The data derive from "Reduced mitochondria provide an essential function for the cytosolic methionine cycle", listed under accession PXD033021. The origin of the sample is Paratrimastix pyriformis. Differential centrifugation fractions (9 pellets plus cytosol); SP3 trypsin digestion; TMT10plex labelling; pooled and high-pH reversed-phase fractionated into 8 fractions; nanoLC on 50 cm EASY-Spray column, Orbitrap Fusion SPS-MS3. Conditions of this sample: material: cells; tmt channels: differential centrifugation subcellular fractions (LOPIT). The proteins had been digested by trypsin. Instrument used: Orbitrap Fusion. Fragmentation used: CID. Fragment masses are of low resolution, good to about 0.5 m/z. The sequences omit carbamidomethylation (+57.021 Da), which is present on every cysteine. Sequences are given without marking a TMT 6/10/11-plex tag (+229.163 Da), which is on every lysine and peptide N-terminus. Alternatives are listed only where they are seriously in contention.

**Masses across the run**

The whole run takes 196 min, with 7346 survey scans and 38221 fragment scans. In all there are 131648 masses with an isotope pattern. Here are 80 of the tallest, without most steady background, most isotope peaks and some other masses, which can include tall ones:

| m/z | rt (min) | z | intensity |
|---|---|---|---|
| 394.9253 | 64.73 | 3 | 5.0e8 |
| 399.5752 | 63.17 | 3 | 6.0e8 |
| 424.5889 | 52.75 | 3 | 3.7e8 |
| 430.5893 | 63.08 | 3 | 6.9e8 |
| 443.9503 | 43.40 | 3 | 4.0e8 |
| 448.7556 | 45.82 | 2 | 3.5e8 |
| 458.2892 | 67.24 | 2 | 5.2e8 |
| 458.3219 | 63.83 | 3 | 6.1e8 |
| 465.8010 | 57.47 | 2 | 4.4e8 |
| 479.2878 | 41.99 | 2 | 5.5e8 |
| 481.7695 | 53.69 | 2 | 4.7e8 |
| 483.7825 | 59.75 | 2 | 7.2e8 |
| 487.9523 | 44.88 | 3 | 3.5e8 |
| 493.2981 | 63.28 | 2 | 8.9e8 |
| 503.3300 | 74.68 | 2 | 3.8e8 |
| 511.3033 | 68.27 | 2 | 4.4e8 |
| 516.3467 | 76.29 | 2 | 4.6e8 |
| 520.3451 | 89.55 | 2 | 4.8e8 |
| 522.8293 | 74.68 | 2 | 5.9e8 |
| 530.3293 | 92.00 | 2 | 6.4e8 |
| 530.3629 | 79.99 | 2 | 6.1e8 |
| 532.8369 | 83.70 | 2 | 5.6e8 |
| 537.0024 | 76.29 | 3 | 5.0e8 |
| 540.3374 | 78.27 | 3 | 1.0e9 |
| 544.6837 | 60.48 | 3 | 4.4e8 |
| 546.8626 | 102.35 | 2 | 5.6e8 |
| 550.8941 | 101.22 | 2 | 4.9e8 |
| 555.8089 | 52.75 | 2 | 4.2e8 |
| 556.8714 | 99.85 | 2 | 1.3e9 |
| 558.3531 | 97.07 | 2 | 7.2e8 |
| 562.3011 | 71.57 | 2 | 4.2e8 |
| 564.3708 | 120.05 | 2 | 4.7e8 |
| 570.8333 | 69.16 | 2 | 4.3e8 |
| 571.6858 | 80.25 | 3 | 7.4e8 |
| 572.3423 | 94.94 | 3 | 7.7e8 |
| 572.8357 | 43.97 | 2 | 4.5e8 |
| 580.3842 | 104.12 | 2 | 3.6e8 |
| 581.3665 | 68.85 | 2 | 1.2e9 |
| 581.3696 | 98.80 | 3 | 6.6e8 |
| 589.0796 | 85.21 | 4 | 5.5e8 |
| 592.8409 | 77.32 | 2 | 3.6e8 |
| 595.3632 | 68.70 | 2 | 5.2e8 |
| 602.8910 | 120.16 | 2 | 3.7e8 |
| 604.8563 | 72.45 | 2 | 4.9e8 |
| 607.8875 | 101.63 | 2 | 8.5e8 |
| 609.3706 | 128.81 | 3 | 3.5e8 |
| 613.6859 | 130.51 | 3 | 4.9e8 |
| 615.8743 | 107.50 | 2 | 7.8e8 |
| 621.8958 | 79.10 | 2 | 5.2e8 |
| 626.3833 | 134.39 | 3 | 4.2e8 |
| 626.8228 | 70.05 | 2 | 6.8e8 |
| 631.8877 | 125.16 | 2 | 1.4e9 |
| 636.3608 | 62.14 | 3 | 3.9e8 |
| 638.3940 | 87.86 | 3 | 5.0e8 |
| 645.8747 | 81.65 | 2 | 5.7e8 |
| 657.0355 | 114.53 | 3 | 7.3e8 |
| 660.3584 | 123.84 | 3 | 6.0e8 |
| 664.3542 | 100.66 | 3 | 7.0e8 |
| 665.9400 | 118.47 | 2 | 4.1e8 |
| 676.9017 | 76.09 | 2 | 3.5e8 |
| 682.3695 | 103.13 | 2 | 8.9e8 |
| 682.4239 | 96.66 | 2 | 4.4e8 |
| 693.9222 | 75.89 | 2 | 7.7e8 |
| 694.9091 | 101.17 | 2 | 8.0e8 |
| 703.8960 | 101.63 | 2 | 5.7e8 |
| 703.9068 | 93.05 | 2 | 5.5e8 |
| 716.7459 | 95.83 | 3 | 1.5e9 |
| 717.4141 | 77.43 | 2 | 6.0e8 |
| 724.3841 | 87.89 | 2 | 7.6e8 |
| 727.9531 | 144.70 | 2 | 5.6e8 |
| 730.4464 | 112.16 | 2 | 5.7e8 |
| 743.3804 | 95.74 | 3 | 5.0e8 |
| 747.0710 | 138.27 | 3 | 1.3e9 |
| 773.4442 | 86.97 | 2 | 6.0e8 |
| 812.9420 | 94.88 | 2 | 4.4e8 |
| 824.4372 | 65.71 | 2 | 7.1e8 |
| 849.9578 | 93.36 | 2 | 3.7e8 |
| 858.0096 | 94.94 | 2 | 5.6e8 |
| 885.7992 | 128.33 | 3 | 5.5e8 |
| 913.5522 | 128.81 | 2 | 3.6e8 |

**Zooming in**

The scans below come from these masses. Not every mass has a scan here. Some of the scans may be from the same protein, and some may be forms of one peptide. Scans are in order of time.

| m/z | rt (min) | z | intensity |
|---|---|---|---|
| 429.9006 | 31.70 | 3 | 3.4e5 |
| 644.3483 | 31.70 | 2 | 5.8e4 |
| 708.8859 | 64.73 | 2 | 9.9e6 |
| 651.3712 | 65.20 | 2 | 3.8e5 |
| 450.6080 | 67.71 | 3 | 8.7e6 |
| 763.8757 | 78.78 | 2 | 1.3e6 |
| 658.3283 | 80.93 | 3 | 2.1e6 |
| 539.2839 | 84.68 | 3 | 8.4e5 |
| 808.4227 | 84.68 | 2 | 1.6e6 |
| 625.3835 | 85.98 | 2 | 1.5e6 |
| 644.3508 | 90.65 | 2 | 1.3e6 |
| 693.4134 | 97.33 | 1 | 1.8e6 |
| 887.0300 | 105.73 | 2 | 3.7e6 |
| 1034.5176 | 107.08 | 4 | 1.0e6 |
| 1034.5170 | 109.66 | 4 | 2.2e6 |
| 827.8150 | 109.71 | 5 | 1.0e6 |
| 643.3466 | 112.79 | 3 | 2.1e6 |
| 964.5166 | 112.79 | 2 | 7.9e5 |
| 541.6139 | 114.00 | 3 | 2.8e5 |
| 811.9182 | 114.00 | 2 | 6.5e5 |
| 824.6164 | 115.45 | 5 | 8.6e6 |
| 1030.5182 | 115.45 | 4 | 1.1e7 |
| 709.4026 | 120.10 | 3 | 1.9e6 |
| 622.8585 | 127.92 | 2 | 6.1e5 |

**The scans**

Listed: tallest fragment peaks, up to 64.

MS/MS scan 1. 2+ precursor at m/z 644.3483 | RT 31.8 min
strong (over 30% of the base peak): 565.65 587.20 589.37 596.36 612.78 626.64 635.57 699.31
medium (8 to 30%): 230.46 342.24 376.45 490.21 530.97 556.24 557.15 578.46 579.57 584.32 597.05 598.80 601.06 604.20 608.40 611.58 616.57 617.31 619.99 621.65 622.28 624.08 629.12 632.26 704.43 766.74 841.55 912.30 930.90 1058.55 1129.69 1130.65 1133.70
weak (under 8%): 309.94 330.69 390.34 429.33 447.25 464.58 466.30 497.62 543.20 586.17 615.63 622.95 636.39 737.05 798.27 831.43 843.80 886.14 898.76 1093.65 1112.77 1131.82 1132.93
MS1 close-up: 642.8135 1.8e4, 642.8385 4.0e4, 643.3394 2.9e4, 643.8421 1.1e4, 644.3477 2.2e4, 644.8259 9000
ID: CGHDVNK, near certain
Protein: Calnexin (PAPYR_413, A0ABQ8UVM9)
What each peak is:
  390.34 b1
  429.33 b2-18
  447.25 b2
  490.21 y2
  556.24 a3
  584.32 b3
  589.37 y3
  635.57 p-18^2
  699.31 b4
  704.43 y4
  798.27 b5
  841.55 y5
  912.30 b6

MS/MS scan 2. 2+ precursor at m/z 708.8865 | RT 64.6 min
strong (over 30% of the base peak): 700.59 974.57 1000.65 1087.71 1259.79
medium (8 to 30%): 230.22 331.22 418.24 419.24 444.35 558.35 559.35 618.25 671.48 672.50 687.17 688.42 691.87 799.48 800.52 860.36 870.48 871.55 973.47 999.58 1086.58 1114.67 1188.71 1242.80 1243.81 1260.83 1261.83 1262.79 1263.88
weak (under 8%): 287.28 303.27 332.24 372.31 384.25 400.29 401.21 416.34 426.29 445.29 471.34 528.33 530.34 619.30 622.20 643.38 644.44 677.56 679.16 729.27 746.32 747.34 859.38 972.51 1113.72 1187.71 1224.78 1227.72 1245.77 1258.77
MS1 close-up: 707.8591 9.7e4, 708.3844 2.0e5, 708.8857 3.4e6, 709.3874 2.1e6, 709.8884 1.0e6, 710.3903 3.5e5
ID: TINLQAENER, near certain
Protein: Calnexin (PAPYR_413, A0ABQ8UVM9)
What each peak is:
  303.27 a1
  331.22 b1
  400.29 y3-18
  401.21 y3-17
  416.34 a2
  418.24 y3
  419.24 y3 13C
  426.29 b2-18
  444.35 b2
  530.34 a3
  558.35 b3
  618.25 y5
  643.38 a4
  671.48 b4
  729.27 y6-17
  746.32 y6
  799.48 b5
  859.38 y7
  870.48 b6
  973.47 y8
  999.58 b7
  1086.58 y9
  1113.72 b8
  1224.78 b9-18
  1242.80 b9

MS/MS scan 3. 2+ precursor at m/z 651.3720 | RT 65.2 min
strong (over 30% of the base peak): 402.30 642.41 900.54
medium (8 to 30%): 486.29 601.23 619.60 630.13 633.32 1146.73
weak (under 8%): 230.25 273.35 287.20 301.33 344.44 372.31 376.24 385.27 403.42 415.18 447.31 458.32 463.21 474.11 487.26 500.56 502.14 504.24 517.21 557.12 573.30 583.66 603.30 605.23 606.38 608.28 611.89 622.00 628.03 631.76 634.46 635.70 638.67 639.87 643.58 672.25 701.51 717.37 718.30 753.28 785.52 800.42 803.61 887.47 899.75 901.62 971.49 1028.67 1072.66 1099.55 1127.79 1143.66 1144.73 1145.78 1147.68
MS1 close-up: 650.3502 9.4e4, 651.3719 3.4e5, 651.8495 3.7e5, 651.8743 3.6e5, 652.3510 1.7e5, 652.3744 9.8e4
ID: GQSVALDAGVR, near certain
Protein: C2 domain-containing protein (PAPYR_2317, A0ABQ8UT69)
What each peak is:
  287.20 b1
  385.27 y4-17
  402.30 y4
  403.42 y4 13C
  415.18 b2
  474.11 a3
  502.14 b3
  517.21 y5
  573.30 a4
  601.23 b4
  630.13 y6
  642.41 p-18^2
  672.25 b5
  701.51 y7
  785.52 b6
  800.42 y8
  887.47 y9
  900.54 b7
  901.62 b7 13C
  971.49 b8
  1028.67 b9
  1127.79 b10

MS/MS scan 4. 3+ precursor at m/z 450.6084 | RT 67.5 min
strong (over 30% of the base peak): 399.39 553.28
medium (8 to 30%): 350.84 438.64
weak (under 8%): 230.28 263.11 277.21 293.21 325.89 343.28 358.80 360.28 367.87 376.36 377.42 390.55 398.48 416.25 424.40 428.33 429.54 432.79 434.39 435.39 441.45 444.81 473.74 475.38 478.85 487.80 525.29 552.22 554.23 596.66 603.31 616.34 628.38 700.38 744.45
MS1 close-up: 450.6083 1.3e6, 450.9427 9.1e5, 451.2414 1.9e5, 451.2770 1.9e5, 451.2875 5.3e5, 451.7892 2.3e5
ID: WHPPQVK, near certain
Protein: Calnexin (PAPYR_413, A0ABQ8UVM9)
What each peak is:
  350.84 y4^2
  376.36 y1
  377.42 y1 13C
  399.39 y5^2
  416.25 b1
  438.64 b5^2
  444.81 p-18^3
  475.38 y2
  487.80 b6^2
  525.29 a2
  553.28 b2
  554.23 b2 13C
  603.31 y3
  700.38 y4

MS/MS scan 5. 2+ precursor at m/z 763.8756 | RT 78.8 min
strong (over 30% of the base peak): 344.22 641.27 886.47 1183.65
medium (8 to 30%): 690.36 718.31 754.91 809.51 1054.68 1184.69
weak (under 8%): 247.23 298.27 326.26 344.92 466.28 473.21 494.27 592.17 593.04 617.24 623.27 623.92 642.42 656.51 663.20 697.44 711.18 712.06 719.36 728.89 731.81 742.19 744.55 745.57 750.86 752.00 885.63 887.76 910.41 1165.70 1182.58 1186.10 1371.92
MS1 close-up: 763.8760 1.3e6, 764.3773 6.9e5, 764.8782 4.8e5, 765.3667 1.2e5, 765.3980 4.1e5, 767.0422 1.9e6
ID: EEETPAPAEPVE, near certain
Protein: Calnexin (PAPYR_413, A0ABQ8UVM9)
What each peak is:
  247.23 y2
  344.22 y3
  473.21 y4
  617.24 b3
  641.27 y6
  642.42 y6 13C
  690.36 a4
  718.31 b4
  719.36 b4 13C
  754.91 p-18^2
  809.51 y8
  886.47 b6
  1054.68 b8
  1183.65 b9
  1184.69 b9 13C

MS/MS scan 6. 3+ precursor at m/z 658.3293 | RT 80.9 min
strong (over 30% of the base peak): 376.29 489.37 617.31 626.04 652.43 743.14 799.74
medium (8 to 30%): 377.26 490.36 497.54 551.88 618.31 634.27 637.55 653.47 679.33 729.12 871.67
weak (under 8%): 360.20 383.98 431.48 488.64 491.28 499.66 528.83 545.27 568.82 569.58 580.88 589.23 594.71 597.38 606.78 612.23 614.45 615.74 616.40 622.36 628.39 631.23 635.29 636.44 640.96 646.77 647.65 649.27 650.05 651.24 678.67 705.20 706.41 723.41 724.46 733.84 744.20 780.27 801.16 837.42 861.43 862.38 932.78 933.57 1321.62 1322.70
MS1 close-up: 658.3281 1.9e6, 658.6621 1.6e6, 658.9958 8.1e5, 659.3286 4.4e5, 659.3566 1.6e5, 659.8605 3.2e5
ID: M[+15.9949]QQPMDCGGAYLK, likely / MQQPM[+15.9949]DCGGAYLK, long shot
Protein: Calnexin (PAPYR_413, A0ABQ8UVM9)
What each peak is under the best match:
  376.29 y1
  489.37 y2
  490.36 y2 13C
  568.82 b7^2
  597.38 b8^2
  622.36 y9^2
  626.04 b9^2
  634.27 y3-18
  635.29 y3-18 13C
  652.43 y3
  653.47 y3 13C
  723.41 y4
  743.14 b11^2
  799.74 b12^2
  837.42 y6
  861.43 b5
  862.38 b5 13C
  1321.62 b10

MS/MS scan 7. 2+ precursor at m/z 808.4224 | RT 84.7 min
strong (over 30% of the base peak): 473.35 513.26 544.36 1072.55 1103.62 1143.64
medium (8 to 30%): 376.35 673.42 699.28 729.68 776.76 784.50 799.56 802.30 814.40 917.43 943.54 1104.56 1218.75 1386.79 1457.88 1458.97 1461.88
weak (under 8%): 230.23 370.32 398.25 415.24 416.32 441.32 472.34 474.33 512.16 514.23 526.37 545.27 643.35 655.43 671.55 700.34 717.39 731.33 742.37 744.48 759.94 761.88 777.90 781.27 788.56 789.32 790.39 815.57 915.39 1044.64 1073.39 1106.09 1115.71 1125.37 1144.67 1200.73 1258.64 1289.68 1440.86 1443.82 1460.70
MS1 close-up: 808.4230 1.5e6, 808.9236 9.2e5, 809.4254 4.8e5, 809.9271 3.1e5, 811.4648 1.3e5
ID: PADWDEEAPK, near certain
Protein: Calnexin (PAPYR_413, A0ABQ8UVM9)
What each peak is:
  370.32 a2
  376.35 y1
  398.25 b2
  473.35 y2
  474.33 y2 13C
  513.26 b3
  514.23 b3 13C
  526.37 y3-18
  544.36 y3
  545.27 y3 13C
  655.43 y4-18
  671.55 a4
  673.42 y4
  699.28 b4
  700.34 b4 13C
  784.50 y5-18
  799.56 p-18^2
  802.30 y5
  814.40 b5
  815.57 b5 13C
  915.39 a6
  917.43 y6
  943.54 b6
  1072.55 b7
  1073.39 b7 13C
  1103.62 y7
  1104.56 y7 13C
  1125.37 b8-18
  1143.64 b8
  1144.67 b8 13C
  1200.73 y8-18
  1218.75 y8
  1289.68 y9

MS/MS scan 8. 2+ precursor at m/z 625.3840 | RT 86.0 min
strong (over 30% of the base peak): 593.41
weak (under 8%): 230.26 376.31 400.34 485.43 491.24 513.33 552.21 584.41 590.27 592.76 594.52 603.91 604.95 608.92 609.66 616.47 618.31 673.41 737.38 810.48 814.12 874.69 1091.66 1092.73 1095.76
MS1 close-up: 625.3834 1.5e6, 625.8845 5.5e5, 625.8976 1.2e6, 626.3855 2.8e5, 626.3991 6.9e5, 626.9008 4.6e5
ID: GLIM[+15.9949]VDK, very likely
Protein: Calnexin (PAPYR_413, A0ABQ8UVM9)
What each peak is:
  376.31 y1
  513.33 b3
  616.47 p-18^2
  874.69 b6

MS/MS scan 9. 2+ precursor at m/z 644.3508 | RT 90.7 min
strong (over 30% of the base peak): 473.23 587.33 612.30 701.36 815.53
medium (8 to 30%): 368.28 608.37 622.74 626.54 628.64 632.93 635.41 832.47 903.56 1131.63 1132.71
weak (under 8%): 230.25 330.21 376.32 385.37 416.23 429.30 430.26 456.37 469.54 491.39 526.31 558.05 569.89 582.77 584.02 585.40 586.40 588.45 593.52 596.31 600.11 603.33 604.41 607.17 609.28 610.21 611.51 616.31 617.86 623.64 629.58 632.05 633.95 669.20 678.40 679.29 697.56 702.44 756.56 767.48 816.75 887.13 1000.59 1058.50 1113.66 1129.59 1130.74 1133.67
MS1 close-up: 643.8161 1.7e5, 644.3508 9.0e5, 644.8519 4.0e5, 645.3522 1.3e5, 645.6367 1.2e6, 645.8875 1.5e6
ID: GADLDMAPLR, near certain
Protein: SET and MYND domain-containing protein (PAPYR_5293, A0ABQ8UHS7)
What each peak is:
  330.21 a2
  368.28 y3-17
  385.37 y3
  456.37 y4
  473.23 b3
  586.40 b4
  587.33 y5
  588.45 y5 13C
  635.41 p-18^2
  701.36 b5
  815.53 y7
  832.47 b6
  903.56 b7
  1000.59 b8
  1113.66 b9

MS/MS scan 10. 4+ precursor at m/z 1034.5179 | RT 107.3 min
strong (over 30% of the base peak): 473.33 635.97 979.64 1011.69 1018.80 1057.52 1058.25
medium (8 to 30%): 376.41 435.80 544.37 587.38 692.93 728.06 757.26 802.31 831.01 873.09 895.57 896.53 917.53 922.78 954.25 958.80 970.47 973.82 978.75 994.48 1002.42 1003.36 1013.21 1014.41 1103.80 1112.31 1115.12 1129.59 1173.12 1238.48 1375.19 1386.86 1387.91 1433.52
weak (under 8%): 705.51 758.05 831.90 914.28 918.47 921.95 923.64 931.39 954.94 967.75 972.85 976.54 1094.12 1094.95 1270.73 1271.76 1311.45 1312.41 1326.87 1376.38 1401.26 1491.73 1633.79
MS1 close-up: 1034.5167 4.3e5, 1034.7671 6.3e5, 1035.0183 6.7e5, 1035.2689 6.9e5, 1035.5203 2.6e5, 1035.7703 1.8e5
Compared with scan 7, the neutral mass is about 2519.21 Da heavier. Recurring here: that scan's y1, y2, y3, y6 and y7.
ID: KPADWVDNEM[+15.9949]MDDPTATKPADWDEEAPK, very likely / KPADWVDNEMM[+15.9949]DDPTATKPADWDEEAPK, long shot
Protein: Calnexin (PAPYR_413, A0ABQ8UVM9)
What each peak is under the best match:
  376.41 y1
  435.80 b4^2
  473.33 y2
  544.37 y3
  587.38 b1
  635.97 b7^2
  692.93 b8^2
  705.51 y15^3
  831.01 b10^2
  896.53 b11^2
  917.53 y6
  918.47 y6 13C
  954.25 b12^2
  958.80 y13^2
  994.48 y22^3
  1011.69 b13^2 or b21^3
  1057.52 y15^2
  1103.80 y7
  1112.31 b23^3
  1115.12 y16^2
  1238.48 y18^2
  1270.73 b7
  1271.76 b7 13C
  1375.19 b18^2
  1386.86 y10
  1387.91 y10 13C
  1433.52 y21^2

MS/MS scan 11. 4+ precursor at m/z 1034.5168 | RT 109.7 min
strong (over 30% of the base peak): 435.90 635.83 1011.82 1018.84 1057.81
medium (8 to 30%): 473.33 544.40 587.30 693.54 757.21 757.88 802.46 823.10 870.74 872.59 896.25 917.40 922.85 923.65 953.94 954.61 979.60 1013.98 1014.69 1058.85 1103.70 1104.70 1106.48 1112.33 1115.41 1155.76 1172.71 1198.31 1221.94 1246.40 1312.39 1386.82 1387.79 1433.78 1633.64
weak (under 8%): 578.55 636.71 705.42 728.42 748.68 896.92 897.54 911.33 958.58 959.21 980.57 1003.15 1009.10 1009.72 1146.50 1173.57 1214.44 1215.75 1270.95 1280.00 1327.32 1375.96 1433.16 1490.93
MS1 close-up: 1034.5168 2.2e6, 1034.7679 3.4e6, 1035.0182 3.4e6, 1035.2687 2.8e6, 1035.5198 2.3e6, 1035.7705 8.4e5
Same precursor as scan 10, but 2 min later. A modification may sit on another residue here, which would move the fragments between the two sites. Recurring here: scan 10's y2, y3, y7, y10, y13^2, y15^2, y16^2 and y21^2.
ID: KPADWVDNEMM[+15.9949]DDPTATKPADWDEEAPK, very likely / KPADWVDNEM[+15.9949]MDDPTATKPADWDEEAPK, long shot
Protein: Calnexin (PAPYR_413, A0ABQ8UVM9)
What each peak is under the best match:
  435.90 b4^2
  473.33 y2
  544.40 y3
  578.55 b6^2
  587.30 b1
  635.83 b7^2
  757.88 b9^2
  802.46 y5
  823.10 b10^2
  870.74 b4
  872.59 y11^2
  917.40 y6 or b18^3
  953.94 b12^2
  958.58 y13^2
  1009.10 y14^2
  1011.82 b13^2 or b21^3
  1057.81 y15^2
  1103.70 y7
  1104.70 y7 13C
  1112.33 b23^3
  1115.41 y16^2
  1146.50 b16^2
  1155.76 b6
  1172.71 y17^2
  1198.31 b25^3
  1221.94 b26^3
  1246.40 y18^2
  1270.95 b7
  1386.82 y10
  1387.79 y10 13C
  1433.16 y21^2
  1490.93 y22^2
  1633.64 y24^2

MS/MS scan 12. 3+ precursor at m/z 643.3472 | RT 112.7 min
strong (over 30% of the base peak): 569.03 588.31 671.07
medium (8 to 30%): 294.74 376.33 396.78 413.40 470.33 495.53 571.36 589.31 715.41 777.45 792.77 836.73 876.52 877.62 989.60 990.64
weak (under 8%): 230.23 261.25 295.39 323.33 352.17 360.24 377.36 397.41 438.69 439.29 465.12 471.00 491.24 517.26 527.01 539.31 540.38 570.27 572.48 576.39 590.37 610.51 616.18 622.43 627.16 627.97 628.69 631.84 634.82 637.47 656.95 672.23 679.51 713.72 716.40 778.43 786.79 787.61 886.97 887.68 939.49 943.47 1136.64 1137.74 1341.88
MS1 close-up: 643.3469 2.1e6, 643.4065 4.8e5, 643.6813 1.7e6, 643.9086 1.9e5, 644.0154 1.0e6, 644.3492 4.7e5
ID: GETPYVIM[+15.9949]FGPDK, near certain
Protein: Calnexin (PAPYR_413, A0ABQ8UVM9)
What each peak is:
  294.74 y3^2
  323.33 y4^2
  376.33 y1
  377.36 y1 13C
  396.78 y5^2
  470.33 y6^2
  495.53 b7^2
  517.26 b3
  527.01 y7^2
  569.03 b8^2
  571.36 y3-17
  572.48 y3-17 13C
  576.39 y8^2
  588.31 y3
  589.31 y3 13C
  671.07 b10^2
  777.45 b5
  778.43 b5 13C
  876.52 b6
  877.62 b6 13C
  939.49 y6
  989.60 b7
  1136.64 b8
  1137.74 b8 13C

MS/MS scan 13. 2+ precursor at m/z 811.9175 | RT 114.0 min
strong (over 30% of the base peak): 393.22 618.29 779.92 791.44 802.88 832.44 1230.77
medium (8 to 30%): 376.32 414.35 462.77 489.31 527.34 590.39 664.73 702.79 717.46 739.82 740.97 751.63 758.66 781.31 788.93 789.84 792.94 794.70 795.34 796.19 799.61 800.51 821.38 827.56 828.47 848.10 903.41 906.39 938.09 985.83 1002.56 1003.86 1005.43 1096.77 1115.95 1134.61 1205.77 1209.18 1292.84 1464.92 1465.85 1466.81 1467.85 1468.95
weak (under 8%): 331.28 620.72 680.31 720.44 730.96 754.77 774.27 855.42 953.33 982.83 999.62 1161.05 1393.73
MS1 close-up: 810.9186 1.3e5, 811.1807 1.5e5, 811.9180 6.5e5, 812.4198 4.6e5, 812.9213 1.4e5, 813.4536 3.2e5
ID: TSAEVDAVLDSMR, near certain
Protein: Pppde peptidase family (PAPYR_7183, A0ABQ8UG31)
What each peak is:
  331.28 b1
  393.22 y3
  489.31 b3
  590.39 a4
  618.29 b4
  717.46 b5
  720.44 y6
  774.27 y7-17
  791.44 y7
  802.88 p-18^2
  832.44 b6
  903.41 b7
  906.39 y8
  1002.56 b8
  1005.43 y9
  1134.61 y10
  1205.77 y11
  1230.77 b10
  1292.84 y12

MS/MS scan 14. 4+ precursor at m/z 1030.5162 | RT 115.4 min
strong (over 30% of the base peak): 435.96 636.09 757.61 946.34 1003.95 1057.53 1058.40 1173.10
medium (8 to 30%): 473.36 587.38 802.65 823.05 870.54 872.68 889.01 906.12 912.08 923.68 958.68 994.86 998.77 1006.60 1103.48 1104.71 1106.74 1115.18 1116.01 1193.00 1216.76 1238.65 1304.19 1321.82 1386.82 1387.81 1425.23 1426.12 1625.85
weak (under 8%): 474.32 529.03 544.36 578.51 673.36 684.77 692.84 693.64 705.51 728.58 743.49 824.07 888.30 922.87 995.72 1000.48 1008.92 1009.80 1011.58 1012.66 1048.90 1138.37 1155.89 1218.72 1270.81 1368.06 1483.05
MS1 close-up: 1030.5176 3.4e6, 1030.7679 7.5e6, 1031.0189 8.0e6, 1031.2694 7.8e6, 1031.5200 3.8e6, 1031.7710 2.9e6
Compared with scan 11, this peptide measures about 16.00 Da lighter. The peaks in common include that scan's y5, y7, y10, y11^2, y13^2, y14^2, y15^2 and y16^2. Shifted by that mass, divided by the ion's charge: scan 11's b12^2 to 946.34, b16^2 to 1138.37, y21^2 to 1425.23, y22^2 to 1483.05.
ID: KPADWVDNEMMDDPTATKPADWDEEAPK, near certain
Protein: Calnexin (PAPYR_413, A0ABQ8UVM9)
What each peak is:
  435.96 b4^2
  473.36 y2
  474.32 y2 13C
  529.03 b5^2
  544.36 y3
  578.51 b6^2
  587.38 b1
  636.09 b7^2
  673.36 y4
  692.84 b8^2
  705.51 y15^3
  757.61 b9^2
  802.65 y5
  823.05 b10^2
  870.54 b4
  872.68 y11^2
  912.08 b18^3
  946.34 b12^2
  958.68 y13^2
  1003.95 b13^2
  1008.92 y14^2
  1057.53 y15^2
  1103.48 y7
  1115.18 y16^2
  1138.37 b16^2
  1155.89 b6
  1218.72 y8
  1270.81 b7
  1386.82 y10
  1387.81 y10 13C
  1425.23 y21^2
  1483.05 y22^2

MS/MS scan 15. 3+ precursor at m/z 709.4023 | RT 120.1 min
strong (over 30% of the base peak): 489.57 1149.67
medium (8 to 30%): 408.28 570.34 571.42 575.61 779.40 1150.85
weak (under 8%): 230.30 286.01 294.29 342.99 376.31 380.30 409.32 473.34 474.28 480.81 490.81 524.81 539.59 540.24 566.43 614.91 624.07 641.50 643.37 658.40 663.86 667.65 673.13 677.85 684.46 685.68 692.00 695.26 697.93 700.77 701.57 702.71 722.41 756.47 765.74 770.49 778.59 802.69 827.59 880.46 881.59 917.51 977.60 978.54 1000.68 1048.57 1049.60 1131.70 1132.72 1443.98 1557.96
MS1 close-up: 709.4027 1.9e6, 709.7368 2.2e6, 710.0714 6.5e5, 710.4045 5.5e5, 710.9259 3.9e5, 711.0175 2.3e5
ID: TGSLLTDMTPPVNPPK, near certain
Protein: Calnexin (PAPYR_413, A0ABQ8UVM9)
What each peak is:
  342.99 y4^2
  376.31 y1
  473.34 y2
  474.28 y2 13C
  489.57 y7^2
  524.81 b8^2
  566.43 b9-18^2
  570.34 y3 or b4-18
  575.61 b9^2
  614.91 b10-18^2
  684.46 y4
  779.40 b13^2
  827.59 b14^2
  880.46 y6
  881.59 y6 13C
  917.51 b7
  977.60 y7
  978.54 y7 13C
  1048.57 b8
  1049.60 b8 13C
  1149.67 b9
  1150.85 b9 13C

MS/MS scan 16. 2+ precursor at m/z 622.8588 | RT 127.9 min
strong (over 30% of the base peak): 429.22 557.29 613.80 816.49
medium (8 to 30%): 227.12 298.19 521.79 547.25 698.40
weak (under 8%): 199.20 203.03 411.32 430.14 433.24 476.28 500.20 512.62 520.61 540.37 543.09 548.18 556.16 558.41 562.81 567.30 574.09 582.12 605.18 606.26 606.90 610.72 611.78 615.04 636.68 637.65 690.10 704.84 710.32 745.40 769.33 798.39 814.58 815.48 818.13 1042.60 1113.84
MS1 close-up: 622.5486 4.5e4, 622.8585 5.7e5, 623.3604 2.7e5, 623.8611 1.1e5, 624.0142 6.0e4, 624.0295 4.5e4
ID: FVAPTAPEAL, near certain
Protein: Calnexin (PAPYR_413, A0ABQ8UVM9)
What each peak is:
  429.22 y4
  430.14 y4 13C
  476.28 b2
  500.20 y5
  547.25 b3
  548.18 b3 13C
  613.80 p-18^2
  698.40 y7
  745.40 b5
  769.33 y8
  798.39 b6-18
  816.49 b6
  1042.60 b8

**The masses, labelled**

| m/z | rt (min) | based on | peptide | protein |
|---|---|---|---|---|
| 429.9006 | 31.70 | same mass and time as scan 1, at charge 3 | CGHDVNK | Calnexin (A0ABQ8UVM9) |
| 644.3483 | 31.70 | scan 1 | CGHDVNK | Calnexin (A0ABQ8UVM9) |
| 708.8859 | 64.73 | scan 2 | TINLQAENER | Calnexin (A0ABQ8UVM9) |
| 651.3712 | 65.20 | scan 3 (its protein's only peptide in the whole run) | GQSVALDAGVR | C2 domain-containing protein (A0ABQ8UT69) (rests on one peptide) |
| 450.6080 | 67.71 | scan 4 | WHPPQVK | Calnexin (A0ABQ8UVM9) |
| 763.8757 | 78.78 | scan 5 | EEETPAPAEPVE | Calnexin (A0ABQ8UVM9) |
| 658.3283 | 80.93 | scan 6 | M[+15.9949]QQPMDCGGAYLK (site uncertain) | Calnexin (A0ABQ8UVM9) |
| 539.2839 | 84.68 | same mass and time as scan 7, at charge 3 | PADWDEEAPK | Calnexin (A0ABQ8UVM9) |
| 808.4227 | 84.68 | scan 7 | PADWDEEAPK | Calnexin (A0ABQ8UVM9) |
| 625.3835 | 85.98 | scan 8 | GLIM[+15.9949]VDK | Calnexin (A0ABQ8UVM9) |
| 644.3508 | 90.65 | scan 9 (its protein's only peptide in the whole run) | GADLDMAPLR | SET and MYND domain-containing protein (A0ABQ8UHS7) (rests on one peptide) |
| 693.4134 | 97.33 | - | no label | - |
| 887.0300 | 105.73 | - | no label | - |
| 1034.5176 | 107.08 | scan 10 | KPADWVDNEM[+15.9949]MDDPTATKPADWDEEAPK (site uncertain) | Calnexin (A0ABQ8UVM9) |
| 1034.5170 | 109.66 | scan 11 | KPADWVDNEMM[+15.9949]DDPTATKPADWDEEAPK (site uncertain) | Calnexin (A0ABQ8UVM9) |
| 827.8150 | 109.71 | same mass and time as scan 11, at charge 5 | KPADWVDNEMM[+15.9949]DDPTATKPADWDEEAPK (site uncertain) | Calnexin (A0ABQ8UVM9) |
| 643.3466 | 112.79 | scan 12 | GETPYVIM[+15.9949]FGPDK | Calnexin (A0ABQ8UVM9) |
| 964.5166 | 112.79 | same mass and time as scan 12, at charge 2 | GETPYVIM[+15.9949]FGPDK | Calnexin (A0ABQ8UVM9) |
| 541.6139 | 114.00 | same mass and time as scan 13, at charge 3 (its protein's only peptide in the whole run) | TSAEVDAVLDSMR | Pppde peptidase family (A0ABQ8UG31) (rests on one peptide) |
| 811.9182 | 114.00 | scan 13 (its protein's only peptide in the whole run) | TSAEVDAVLDSMR | Pppde peptidase family (A0ABQ8UG31) (rests on one peptide) |
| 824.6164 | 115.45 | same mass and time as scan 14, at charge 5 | KPADWVDNEMMDDPTATKPADWDEEAPK | Calnexin (A0ABQ8UVM9) |
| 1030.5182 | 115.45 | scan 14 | KPADWVDNEMMDDPTATKPADWDEEAPK | Calnexin (A0ABQ8UVM9) |
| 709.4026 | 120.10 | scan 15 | TGSLLTDMTPPVNPPK | Calnexin (A0ABQ8UVM9) |
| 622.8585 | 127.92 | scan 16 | FVAPTAPEAL | Calnexin (A0ABQ8UVM9) |

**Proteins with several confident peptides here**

- Scans 1, 2, 4, 5, 6, 7, 8, 10, 11, 12, 14, 15 and 16: 11 peptides of Calnexin (PAPYR_413, A0ABQ8UVM9). These scans cover residues 48-57, 459-468, 508-514, 543-555, 570-589, 645-660, 669-696, 768-774 and 988-999 of its 1013 residues.